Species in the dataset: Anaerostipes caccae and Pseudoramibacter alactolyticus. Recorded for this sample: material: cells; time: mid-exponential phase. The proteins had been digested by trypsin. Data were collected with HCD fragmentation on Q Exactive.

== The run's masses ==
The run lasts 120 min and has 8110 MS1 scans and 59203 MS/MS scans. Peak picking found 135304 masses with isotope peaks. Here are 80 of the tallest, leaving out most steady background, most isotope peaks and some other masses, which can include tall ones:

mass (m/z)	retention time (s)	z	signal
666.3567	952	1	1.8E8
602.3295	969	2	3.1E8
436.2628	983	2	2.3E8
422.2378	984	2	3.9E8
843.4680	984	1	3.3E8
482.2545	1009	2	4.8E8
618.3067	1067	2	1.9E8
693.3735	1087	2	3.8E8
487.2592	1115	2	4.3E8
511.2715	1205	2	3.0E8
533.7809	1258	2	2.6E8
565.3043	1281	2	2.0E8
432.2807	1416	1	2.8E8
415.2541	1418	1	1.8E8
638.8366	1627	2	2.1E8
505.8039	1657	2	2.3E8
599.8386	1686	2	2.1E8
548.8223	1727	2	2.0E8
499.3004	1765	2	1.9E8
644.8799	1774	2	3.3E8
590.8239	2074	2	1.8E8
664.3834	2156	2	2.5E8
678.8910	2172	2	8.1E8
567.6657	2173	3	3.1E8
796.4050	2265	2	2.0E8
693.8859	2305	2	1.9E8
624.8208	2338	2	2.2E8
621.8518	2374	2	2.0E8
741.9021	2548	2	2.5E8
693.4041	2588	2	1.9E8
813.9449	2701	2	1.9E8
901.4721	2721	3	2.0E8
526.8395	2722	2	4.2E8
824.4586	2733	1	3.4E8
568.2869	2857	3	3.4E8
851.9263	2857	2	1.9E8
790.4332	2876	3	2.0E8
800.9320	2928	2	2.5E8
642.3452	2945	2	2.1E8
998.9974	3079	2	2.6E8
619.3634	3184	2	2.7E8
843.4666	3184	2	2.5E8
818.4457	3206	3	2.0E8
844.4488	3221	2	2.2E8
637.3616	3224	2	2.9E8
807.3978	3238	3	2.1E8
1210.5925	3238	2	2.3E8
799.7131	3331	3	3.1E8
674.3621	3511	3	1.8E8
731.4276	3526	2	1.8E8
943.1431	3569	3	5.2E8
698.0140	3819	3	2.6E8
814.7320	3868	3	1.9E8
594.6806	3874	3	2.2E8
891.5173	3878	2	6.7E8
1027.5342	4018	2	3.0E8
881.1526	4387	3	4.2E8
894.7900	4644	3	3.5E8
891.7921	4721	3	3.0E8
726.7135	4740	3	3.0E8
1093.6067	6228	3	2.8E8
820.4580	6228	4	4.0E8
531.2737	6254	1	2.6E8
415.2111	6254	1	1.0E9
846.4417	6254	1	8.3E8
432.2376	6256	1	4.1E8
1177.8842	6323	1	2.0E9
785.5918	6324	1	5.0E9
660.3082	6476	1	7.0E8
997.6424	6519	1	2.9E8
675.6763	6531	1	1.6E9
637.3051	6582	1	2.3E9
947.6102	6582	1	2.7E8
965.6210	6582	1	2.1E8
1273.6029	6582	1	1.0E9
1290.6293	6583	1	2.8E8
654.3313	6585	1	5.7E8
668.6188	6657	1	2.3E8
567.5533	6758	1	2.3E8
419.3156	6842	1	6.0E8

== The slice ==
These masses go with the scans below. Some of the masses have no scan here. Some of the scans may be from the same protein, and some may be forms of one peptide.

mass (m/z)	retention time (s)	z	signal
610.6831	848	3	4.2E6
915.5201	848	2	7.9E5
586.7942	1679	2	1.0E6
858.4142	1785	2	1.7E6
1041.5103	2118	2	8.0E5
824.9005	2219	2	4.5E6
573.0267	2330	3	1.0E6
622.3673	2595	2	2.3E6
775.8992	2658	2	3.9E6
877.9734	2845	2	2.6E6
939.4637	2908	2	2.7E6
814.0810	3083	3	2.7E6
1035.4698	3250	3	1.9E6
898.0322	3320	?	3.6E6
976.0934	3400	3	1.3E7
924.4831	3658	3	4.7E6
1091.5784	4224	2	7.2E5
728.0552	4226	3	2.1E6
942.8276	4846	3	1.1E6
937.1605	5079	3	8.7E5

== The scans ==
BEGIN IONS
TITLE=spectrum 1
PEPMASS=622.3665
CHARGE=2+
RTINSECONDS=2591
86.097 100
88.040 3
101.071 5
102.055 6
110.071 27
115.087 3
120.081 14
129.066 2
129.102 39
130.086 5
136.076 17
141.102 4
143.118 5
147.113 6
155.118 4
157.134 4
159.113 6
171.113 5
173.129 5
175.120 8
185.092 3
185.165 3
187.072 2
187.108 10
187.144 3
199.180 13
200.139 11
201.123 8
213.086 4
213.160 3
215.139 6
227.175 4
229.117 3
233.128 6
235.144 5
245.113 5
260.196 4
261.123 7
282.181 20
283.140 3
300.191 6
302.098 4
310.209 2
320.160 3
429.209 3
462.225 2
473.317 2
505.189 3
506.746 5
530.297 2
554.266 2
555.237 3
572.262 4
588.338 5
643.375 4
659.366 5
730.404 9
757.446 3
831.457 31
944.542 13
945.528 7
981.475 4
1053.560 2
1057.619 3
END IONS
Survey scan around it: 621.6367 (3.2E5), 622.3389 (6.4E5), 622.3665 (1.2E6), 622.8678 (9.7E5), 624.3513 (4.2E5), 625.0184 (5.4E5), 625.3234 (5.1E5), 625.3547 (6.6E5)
Possible identities: {"VSIITAADNVLK": "99%"}
Marked peaks: 147.113 y(1) | 260.196 y(2) | 588.338 y(5) | 659.366 y(6) | 730.404 y(7) | 831.457 y(8) | 944.542 y(9) | 1057.619 y(10) | 187.108 b(2) | 300.191 b(3) | 129.102 y(1)-18 | 130.086 y(1)-17 | 282.181 b(3)-18 | 159.113 a(2) | 173.129 int. SI-28 | 185.165 int. VL-28 | 187.072 int. AD | 187.144 int. IT-28 | 199.180 int. II-28 | 201.123 int. SI | 213.160 int. VL | 215.139 int. IT | 227.175 int. II | 86.097 L/I immonium | 88.040 D immonium

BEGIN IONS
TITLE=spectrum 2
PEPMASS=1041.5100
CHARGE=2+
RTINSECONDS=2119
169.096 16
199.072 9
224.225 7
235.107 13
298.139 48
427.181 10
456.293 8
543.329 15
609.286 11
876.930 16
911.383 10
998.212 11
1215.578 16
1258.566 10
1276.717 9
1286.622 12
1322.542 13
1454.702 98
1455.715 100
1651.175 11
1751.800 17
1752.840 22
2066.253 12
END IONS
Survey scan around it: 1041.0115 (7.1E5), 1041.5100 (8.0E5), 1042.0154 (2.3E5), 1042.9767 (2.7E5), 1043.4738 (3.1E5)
Possible identities: {"ESLPAEPAAEEDEGISPLAR with an M+1 precursor": "90%"}
Marked peaks: 456.293 y(4) | 543.329 y(5) | 1215.578 y(11) | 1286.622 y(12) | 1454.702 y(14) | 199.072 b(2)-18 | 609.286 b(6)-18 | 298.139 int. PAE | 1455.715 y(14) isotope

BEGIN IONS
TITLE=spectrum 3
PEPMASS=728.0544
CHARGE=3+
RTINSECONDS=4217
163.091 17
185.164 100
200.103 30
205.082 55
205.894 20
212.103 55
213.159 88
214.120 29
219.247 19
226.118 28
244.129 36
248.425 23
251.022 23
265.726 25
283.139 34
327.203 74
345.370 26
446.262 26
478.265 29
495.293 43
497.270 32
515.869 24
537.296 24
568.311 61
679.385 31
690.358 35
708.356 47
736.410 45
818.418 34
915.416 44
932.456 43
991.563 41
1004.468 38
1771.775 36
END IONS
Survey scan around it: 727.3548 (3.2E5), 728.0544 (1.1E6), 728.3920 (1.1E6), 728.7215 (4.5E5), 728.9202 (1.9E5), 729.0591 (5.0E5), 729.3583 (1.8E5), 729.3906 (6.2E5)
Possible identities: {"IVNPAPSLAQAVQNAFDKIDA": "90%"}
Marked peaks: 205.082 y(2) | 446.262 y(4) | 708.356 y(6) | 690.358 y(20)^3+ | 213.159 b(2) | 327.203 b(3) | 495.293 b(5) | 991.563 b(10) | 1004.468 y(9)-17 | 478.265 b(5)-17 | 185.164 a(2) | 200.103 int. AQ | 212.103 int. NP | 214.120 int. VN | 244.129 int. DK | 283.139 int. NPA | 497.270 int. PSLAQ | 568.311 int. PSLAQA

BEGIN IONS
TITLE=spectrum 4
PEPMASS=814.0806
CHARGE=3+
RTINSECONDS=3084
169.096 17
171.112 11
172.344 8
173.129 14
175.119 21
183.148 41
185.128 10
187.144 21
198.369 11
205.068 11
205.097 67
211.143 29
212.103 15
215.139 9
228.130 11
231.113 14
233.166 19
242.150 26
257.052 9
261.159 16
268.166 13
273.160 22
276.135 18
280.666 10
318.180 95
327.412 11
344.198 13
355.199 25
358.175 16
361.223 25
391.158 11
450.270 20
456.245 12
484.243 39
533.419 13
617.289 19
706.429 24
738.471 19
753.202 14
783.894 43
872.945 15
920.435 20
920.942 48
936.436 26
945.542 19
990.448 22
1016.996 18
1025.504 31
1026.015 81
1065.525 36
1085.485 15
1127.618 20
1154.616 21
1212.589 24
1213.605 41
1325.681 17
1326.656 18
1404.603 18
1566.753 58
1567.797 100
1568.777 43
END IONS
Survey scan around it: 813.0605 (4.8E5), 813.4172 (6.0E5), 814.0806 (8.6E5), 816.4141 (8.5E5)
Possible identities: {"FGLAPLGSEPGSLFDEDKQGFVK with an M+2 precursor": "90%"}
Marked peaks: 450.270 y(4) | 706.429 y(6) | 1065.525 y(9) | 1212.589 y(10) | 1325.681 y(11) | 1566.753 y(14) | 783.894 y(14)^2+ | 920.435 y(17)^2+ | 1025.504 y(19)^2+ | 205.097 b(2) | 318.180 b(3) | 1016.996 y(19)-17^2+ | 242.150 int. GLA | 268.166 int. PLG | 355.199 int. PLGS | 484.243 int. PLGSE | 617.289 int. PGSLFD | 920.942 y(17)^2+ isotope

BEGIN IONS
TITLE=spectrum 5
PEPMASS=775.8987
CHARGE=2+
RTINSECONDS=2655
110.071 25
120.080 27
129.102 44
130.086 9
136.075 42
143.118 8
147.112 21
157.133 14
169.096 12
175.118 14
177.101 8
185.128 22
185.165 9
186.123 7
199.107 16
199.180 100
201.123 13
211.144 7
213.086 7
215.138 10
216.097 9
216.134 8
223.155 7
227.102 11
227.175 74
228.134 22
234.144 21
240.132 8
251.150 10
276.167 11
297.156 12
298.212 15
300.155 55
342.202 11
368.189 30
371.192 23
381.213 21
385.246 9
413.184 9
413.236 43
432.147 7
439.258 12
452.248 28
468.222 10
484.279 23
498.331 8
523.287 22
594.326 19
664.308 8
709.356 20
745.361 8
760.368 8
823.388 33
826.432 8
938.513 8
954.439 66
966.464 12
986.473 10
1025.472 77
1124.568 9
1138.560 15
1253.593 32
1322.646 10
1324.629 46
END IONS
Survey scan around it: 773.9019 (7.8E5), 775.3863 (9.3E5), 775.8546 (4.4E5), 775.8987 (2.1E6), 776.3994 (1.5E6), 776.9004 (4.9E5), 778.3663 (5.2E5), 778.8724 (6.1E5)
Possible identities: {"ILADLAMNDAAAFSK": "99%"}
Marked peaks: 147.112 y(1) | 234.144 y(2) | 381.213 y(3) | 452.248 y(4) | 523.287 y(5) | 594.326 y(6) | 709.356 y(7) | 823.388 y(8) | 954.439 y(9) | 1025.472 y(10) | 1138.560 y(11) | 1253.593 y(12) | 1324.629 y(13) | 227.175 b(2) | 298.212 b(3) | 413.236 b(4) | 129.102 y(1)-18 | 130.086 y(1)-17 | 216.134 y(2)-18 | 199.180 a(2) | 385.246 a(4) | 157.133 int. LA-28 | 185.128 int. LA | 300.155 int. LAD | 371.192 int. ADLA | 120.080 F immonium

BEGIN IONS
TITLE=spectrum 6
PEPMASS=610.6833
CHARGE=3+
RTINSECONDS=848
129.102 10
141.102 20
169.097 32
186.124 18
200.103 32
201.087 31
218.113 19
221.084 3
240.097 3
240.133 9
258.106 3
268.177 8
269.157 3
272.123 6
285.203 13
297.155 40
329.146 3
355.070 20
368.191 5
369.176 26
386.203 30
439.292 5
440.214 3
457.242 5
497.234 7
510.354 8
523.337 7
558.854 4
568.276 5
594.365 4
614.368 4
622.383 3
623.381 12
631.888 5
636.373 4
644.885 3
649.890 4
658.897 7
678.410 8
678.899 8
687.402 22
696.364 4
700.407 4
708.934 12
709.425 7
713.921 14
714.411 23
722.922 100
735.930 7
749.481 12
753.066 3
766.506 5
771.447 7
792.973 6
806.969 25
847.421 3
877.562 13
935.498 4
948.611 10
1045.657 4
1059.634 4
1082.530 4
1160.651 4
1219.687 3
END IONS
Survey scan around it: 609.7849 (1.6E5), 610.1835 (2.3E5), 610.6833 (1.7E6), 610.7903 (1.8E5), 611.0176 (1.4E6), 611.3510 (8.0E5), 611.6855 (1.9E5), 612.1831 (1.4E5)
Possible identities: {"KRPKPAAKPAAEQAPAQA": "99%"}
Marked peaks: 218.113 y(2) | 386.203 y(4) | 457.242 y(5) | 285.203 b(2) | 510.354 b(4) | 749.481 b(7) | 877.562 b(8) | 439.292 b(8)^2+ | 1045.657 b(10) | 523.337 b(10)^2+ | 558.854 b(11)^2+ | 623.381 b(12)^2+ | 687.402 b(13)^2+ | 722.922 b(14)^2+ | 771.447 b(15)^2+ | 806.969 b(16)^2+ | 200.103 y(2)-18 | 201.087 y(2)-17 | 272.123 y(3)-17 | 368.191 y(4)-18 | 369.176 y(4)-17 | 440.214 y(5)-17 | 568.276 y(6)-17 | 268.177 b(2)-17 | 614.368 b(12)-18^2+ | 678.410 b(13)-18^2+ | 678.899 b(13)-17^2+ | 713.921 b(14)-18^2+ | 714.411 b(14)-17^2+ | 141.102 int. PA-28 | 169.097 int. PA | 240.097 int. EQ-18 | 240.133 int. PAA | 258.106 int. EQ | 297.155 int. QAP | 329.146 int. AEQ | 497.234 int. PAAEQ

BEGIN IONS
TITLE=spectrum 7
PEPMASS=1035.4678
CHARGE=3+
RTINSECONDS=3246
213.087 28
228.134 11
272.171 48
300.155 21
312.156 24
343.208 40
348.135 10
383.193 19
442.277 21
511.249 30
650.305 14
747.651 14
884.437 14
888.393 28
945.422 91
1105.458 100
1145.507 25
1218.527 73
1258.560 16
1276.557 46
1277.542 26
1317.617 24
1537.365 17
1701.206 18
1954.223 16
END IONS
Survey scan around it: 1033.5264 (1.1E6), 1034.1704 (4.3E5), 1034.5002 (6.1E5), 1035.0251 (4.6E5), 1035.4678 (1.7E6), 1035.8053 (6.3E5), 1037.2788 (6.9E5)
Possible identities: {"IGEIMGETAGEGMPDVAQVLC[Carbamidomethyl]GGNC[Carbamidomethyl]DVAPR with an M+1 precursor": "70%", "IGEIMGETAGEGMPDVAQ[Deamidated]VLC[Carbamidomethyl]GGNC[Carbamidomethyl]DVAPR": "15%"}
A deamidated peptide is hard to tell from a heavier isotope of the unmodified one.
Marked peaks (best match): 272.171 y(2) | 343.208 y(3) | 442.277 y(4) | 888.393 y(8) | 945.422 y(9) | 1105.458 y(10) | 1218.527 y(11) | 1317.617 y(12) | 300.155 b(3) | 1145.507 b(12) | 1276.557 b(13) | 650.305 y(12)-18^2+ | 1258.560 b(13)-18 | 213.087 int. PD | 228.134 int. QV | 312.156 int. PDV | 383.193 int. PDVA | 511.249 int. PDVAQ

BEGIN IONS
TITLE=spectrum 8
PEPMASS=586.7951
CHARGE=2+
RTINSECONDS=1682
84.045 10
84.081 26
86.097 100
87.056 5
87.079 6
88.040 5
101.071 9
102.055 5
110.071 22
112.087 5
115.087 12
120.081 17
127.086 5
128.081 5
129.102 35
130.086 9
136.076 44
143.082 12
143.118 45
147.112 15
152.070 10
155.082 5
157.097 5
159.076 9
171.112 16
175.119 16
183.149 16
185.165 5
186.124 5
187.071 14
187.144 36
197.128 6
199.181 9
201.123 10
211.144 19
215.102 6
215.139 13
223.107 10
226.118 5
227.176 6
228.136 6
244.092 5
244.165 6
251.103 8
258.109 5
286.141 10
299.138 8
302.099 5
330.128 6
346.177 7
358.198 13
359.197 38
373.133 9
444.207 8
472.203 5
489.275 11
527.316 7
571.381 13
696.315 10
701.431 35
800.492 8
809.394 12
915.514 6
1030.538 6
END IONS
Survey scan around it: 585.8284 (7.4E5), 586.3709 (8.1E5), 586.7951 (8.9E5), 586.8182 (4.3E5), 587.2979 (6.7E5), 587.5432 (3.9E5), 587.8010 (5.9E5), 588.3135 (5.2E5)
Possible identities: {"YSILSSYPDK": "70%", "other": "30%"}
Marked peaks: 147.112 y(1) | 359.197 y(3) | 696.315 y(6) | 809.394 y(7) | 251.103 b(2) | 129.102 y(1)-18 | 130.086 y(1)-17 | 346.177 b(3)-18 | 223.107 a(2) | 84.081 K-17 immonium | 86.097 L/I immonium | 88.040 D immonium | 136.076 Y immonium

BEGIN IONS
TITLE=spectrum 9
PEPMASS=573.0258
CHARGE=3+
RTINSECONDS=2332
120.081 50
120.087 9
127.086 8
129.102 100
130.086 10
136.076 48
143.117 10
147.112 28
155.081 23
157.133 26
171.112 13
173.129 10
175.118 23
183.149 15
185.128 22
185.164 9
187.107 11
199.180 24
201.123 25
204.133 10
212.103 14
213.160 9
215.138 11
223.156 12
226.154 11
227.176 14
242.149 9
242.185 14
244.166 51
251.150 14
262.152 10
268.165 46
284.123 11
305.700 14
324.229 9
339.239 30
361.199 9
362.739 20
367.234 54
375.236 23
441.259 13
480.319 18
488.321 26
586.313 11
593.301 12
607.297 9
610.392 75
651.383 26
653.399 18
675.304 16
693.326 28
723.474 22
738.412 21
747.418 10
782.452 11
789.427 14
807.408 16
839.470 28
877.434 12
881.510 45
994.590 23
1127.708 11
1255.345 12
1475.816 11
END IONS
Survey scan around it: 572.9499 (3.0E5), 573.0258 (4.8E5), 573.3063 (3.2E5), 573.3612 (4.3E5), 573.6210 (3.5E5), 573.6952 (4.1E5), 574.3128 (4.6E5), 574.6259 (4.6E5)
Possible identities: {"KIKPDAVEILPGLVPK": "90%"}
Marked peaks: 147.112 y(1) | 244.166 y(2) | 610.392 y(6) | 305.700 y(6)^2+ | 723.474 y(7) | 242.185 b(2) | 653.399 b(6) | 881.510 b(8) | 441.259 b(8)^2+ | 994.590 b(9) | 129.102 y(1)-18 | 130.086 y(1)-17 | 226.154 y(2)-18 | 268.165 int. LPG | 284.123 int. PDA | 324.229 int. ILP | 339.239 int. IKP | 367.234 int. PGLV

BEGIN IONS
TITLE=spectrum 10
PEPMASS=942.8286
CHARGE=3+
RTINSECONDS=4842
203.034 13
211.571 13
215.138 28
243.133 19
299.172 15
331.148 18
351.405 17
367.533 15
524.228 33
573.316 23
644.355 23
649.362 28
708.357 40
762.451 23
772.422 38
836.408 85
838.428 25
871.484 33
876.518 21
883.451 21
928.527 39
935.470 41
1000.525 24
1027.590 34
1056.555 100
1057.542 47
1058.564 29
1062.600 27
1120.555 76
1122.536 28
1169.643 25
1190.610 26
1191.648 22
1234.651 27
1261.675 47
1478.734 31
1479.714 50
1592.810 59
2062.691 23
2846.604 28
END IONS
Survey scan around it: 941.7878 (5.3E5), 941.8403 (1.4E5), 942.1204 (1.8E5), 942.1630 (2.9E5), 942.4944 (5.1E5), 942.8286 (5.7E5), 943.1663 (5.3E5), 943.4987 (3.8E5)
Possible identities: {"EILGVHIIGEEAC[Carbamidomethyl]GLLGQVQALMAM[Oxidation]R with an M+2 precursor": "45%", "EILGVHIIGEEAC[Carbamidomethyl]GLLGQVQALM[Oxidation]AMR with an M+2 precursor": "45%"}
The fragments leave the site open.
Marked peaks (best match): 524.228 y(4) | 708.357 y(6) | 836.408 y(7) | 935.470 y(8) | 1120.555 y(10) | 243.133 b(2) | 649.362 b(6) | 762.451 b(7) | 1261.675 b(12) | 1478.734 b(14) | 573.316 y(5)-64 | 644.355 y(6)-64 | 1056.555 y(10)-64 | 1169.643 y(11)-64 | 215.138 a(2) | 299.172 int. LGQ

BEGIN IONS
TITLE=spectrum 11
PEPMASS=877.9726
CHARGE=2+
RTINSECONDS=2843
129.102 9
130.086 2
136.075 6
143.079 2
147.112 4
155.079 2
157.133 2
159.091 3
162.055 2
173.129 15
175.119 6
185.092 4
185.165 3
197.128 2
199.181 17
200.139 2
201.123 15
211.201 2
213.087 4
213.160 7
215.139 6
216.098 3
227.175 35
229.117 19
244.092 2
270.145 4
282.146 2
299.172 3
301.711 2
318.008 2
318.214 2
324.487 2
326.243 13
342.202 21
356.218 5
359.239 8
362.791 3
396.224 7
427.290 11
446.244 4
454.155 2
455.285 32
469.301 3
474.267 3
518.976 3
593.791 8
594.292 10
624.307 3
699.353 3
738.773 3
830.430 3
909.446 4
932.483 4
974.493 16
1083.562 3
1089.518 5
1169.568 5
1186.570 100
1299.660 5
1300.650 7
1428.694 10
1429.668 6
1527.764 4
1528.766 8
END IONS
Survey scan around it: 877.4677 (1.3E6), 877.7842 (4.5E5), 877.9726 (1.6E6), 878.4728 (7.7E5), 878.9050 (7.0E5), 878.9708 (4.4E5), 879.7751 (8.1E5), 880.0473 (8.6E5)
Possible identities: {"IIVEIPDGSNIEDIAR with an M+1 precursor": "99%"}
Marked peaks: 175.119 y(1) | 359.239 y(3) | 474.267 y(4) | 830.430 y(7) | 974.493 y(9) | 1089.518 y(10) | 1186.570 y(11) | 593.791 y(11)^2+ | 1299.660 y(12) | 1428.694 y(13) | 1527.764 y(14) | 227.175 b(2) | 326.243 b(3) | 455.285 b(4) | 199.181 a(2) | 427.290 a(4) | 185.092 int. PD-28 | 185.165 int. IV-28 | 201.123 int. VE-28 | 213.087 int. PD | 213.160 int. IV | 229.117 int. VE | 342.202 int. IVE | 594.292 y(11)^2+ isotope | 1528.766 y(14) isotope

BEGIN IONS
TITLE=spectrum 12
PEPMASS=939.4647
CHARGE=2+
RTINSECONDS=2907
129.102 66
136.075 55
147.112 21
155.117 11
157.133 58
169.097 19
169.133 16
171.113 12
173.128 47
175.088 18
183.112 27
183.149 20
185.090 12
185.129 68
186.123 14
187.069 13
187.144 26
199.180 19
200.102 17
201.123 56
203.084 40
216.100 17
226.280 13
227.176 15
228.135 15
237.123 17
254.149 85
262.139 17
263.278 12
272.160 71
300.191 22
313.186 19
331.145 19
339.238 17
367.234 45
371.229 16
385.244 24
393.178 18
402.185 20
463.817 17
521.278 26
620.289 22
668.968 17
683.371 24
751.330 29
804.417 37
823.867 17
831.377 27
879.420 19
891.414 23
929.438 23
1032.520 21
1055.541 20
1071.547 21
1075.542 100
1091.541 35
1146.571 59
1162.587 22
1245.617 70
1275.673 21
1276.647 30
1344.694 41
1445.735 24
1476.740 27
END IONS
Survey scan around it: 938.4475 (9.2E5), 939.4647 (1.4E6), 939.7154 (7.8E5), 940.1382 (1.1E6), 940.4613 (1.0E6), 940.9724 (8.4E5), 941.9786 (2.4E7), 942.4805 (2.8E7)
Possible identities: {"AMAQMVVDNIALEAEGSK with an M+1 precursor": "90%"}
Marked peaks: 147.112 y(1) | 620.289 y(6) | 804.417 y(8) | 1146.571 y(11) | 1245.617 y(12) | 1344.694 y(13) | 203.084 b(2) | 402.185 b(4) | 129.102 y(1)-18 | 175.088 a(2)

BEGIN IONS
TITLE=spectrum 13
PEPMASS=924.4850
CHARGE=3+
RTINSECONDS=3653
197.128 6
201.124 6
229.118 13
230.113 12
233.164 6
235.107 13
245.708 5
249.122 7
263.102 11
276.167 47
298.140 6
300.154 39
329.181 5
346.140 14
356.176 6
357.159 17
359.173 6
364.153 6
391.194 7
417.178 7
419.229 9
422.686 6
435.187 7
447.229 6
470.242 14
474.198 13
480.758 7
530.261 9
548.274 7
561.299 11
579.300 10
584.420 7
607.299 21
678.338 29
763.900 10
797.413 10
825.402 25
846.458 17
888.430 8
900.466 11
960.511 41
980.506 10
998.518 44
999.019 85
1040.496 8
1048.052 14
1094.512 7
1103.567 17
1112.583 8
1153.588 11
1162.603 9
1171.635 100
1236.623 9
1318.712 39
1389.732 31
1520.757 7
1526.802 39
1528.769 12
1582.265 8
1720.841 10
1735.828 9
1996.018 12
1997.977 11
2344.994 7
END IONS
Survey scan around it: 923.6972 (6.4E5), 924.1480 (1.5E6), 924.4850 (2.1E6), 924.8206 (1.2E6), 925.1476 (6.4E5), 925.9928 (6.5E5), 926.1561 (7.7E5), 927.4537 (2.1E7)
Possible identities: {"AIDFTQVPVC[Carbamidomethyl]IHAFPEVATIGLDTR with an M+1 precursor": "98%"}
Marked peaks: 276.167 y(2) | 391.194 y(3) | 561.299 y(5) | 846.458 y(8) | 1171.635 y(11) | 1318.712 y(12) | 1389.732 y(13) | 1526.802 y(14) | 763.900 y(14)^2+ | 900.466 y(16)^2+ | 1048.052 y(19)^2+ | 1162.603 y(21)^2+ | 300.154 b(3) | 447.229 b(4) | 548.274 b(5) | 1996.018 b(18) | 998.518 b(18)^2+ | 329.181 y(6)-17^2+ | 1103.567 y(20)-17^2+ | 1153.588 y(21)-18^2+ | 530.261 b(5)-18 | 1040.496 b(19)-17^2+ | 419.229 a(4) | 197.128 int. VP | 201.124 int. ID-28 | 229.118 int. ID | 230.113 int. TQ | 235.107 int. DF-28 | 249.122 int. FT | 263.102 int. DF | 346.140 int. DFT-18 | 357.159 int. PVC[Carbamidomethyl] | 364.153 int. DFT | 470.242 int. PVC[Carbamidomethyl]I | 607.299 int. PVC[Carbamidomethyl]IH | 678.338 int. PVC[Carbamidomethyl]IHA | 999.019 b(18)^2+ isotope

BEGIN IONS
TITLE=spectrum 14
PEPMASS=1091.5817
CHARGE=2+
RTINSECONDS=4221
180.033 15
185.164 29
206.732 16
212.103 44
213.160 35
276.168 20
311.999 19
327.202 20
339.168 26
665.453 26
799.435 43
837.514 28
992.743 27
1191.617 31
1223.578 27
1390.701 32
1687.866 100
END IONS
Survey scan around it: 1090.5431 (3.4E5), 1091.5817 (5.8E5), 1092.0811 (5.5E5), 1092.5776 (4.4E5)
Possible identities: {"IVNPAPSLAQAVQNAFDKIDA": "90%"}
Marked peaks: 1191.617 y(11) | 1390.701 y(13) | 1687.866 y(16) | 213.160 b(2) | 327.202 b(3) | 185.164 a(2) | 212.103 int. NP

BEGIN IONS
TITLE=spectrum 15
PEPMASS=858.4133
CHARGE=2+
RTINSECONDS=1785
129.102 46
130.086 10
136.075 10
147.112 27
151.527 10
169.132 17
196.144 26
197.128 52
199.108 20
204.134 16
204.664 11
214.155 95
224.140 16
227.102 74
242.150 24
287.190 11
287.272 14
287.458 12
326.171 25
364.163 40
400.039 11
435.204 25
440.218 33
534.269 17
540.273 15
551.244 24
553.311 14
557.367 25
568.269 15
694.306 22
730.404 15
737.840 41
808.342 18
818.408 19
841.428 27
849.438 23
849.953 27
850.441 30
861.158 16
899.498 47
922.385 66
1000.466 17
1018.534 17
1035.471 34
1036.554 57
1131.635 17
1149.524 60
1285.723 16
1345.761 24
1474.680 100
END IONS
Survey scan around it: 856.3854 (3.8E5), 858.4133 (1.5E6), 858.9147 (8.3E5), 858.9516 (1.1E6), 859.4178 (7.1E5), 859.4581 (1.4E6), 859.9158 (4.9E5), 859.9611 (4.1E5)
Possible identities: {"QLPEVNINNC[Carbamidomethyl]VAC[Carbamidomethyl]GK": "99%"}
Marked peaks: 147.112 y(1) | 204.134 y(2) | 364.163 y(3) | 435.204 y(4) | 534.269 y(5) | 694.306 y(6) | 808.342 y(7) | 922.385 y(8) | 1035.471 y(9) | 1149.524 y(10) | 1474.680 y(13) | 737.840 y(13)^2+ | 242.150 b(2) | 129.102 y(1)-18 | 130.086 y(1)-17 | 224.140 b(2)-18 | 214.155 a(2) | 199.108 int. PE-28 | 227.102 int. PE | 326.171 int. PEV

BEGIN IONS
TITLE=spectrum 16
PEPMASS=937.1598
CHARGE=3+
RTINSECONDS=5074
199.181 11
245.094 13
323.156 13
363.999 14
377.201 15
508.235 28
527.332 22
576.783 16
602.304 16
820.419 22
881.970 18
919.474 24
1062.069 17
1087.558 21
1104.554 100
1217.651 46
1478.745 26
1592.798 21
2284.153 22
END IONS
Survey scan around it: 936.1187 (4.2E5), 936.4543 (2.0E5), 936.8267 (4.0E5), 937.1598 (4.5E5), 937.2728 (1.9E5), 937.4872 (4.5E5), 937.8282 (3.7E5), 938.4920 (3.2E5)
Possible identities: {"EILGVHIIGEEAC[Carbamidomethyl]GLLGQVQALMAMR with an M+1 precursor": "90%"}
Marked peaks: 377.201 y(3) | 508.235 y(4) | 820.419 y(7) | 919.474 y(8) | 1104.554 y(10) | 1217.651 y(11) | 1478.745 b(14) | 1087.558 y(10)-17

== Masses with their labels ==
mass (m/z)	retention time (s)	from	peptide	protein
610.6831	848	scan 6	KRPKPAAKPAAEQAPAQA	rnfB
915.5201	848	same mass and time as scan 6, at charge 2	KRPKPAAKPAAEQAPAQA	rnfB
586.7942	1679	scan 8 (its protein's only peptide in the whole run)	YSILSSYPDK (uncertain)	mltG, if the peptide is right (rests on one peptide)
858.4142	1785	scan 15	QLPEVNINNC[Carbamidomethyl]VAC[Carbamidomethyl]GK	rnfB
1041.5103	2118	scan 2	ESLPAEPAAEEDEGISPLAR with an M+1 precursor	Pyridine nucleotide-disulfide oxidoreductase (E6MDI0)
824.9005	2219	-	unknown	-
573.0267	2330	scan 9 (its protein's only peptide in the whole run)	KIKPDAVEILPGLVPK	Glycerol-3-phosphate responsive antiterminator (E6MJW4) (rests on one peptide)
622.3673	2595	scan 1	VSIITAADNVLK	Pyridine nucleotide-disulfide oxidoreductase (E6MDI0)
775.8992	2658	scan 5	ILADLAMNDAAAFSK	rplT
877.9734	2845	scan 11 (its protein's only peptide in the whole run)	IIVEIPDGSNIEDIAR with an M+1 precursor	mltG (rests on one peptide)
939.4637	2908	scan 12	AMAQMVVDNIALEAEGSK with an M+1 precursor	Pyridine nucleotide-disulfide oxidoreductase (E6MDI0)
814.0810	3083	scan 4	FGLAPLGSEPGSLFDEDKQGFVK with an M+2 precursor	Pyridine nucleotide-disulfide oxidoreductase (E6MDI0)
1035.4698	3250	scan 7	IGEIMGETAGEGMPDVAQVLC[Carbamidomethyl]GGNC[Carbamidomethyl]DVAPR with an M+1 precursor (uncertain)	rnfB
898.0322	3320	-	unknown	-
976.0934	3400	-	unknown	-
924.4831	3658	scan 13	AIDFTQVPVC[Carbamidomethyl]IHAFPEVATIGLDTR with an M+1 precursor	Pyridine nucleotide-disulfide oxidoreductase (E6MDI0)
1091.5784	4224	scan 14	IVNPAPSLAQAVQNAFDKIDA	Pyridine nucleotide-disulfide oxidoreductase (E6MDI0)
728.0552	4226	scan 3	IVNPAPSLAQAVQNAFDKIDA	Pyridine nucleotide-disulfide oxidoreductase (E6MDI0)
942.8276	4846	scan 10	EILGVHIIGEEAC[Carbamidomethyl]GLLGQVQALMAM[Oxidation]R with an M+2 precursor (site uncertain)	Pyridine nucleotide-disulfide oxidoreductase (E6MDI0)
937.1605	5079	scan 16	EILGVHIIGEEAC[Carbamidomethyl]GLLGQVQALMAMR with an M+1 precursor	Pyridine nucleotide-disulfide oxidoreductase (E6MDI0)

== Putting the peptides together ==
- Scans 1, 2, 3, 4, 10, 12, 13, 14 and 16: 7 peptides of Pyridine nucleotide-disulfide oxidoreductase (HMP0721_0062, E6MDI0). These scans cover residues 90-109, 466-477, 599-616, 619-643, 654-676, 685-710 and 719-739 of its 739 residues.
- Scans 6, 7 and 15: 3 peptides of Ion-translocating oxidoreductase complex subunit B (rnfB, E6MFS7). These scans cover residues 86-115, 163-177 and 272-289 of its 289 residues.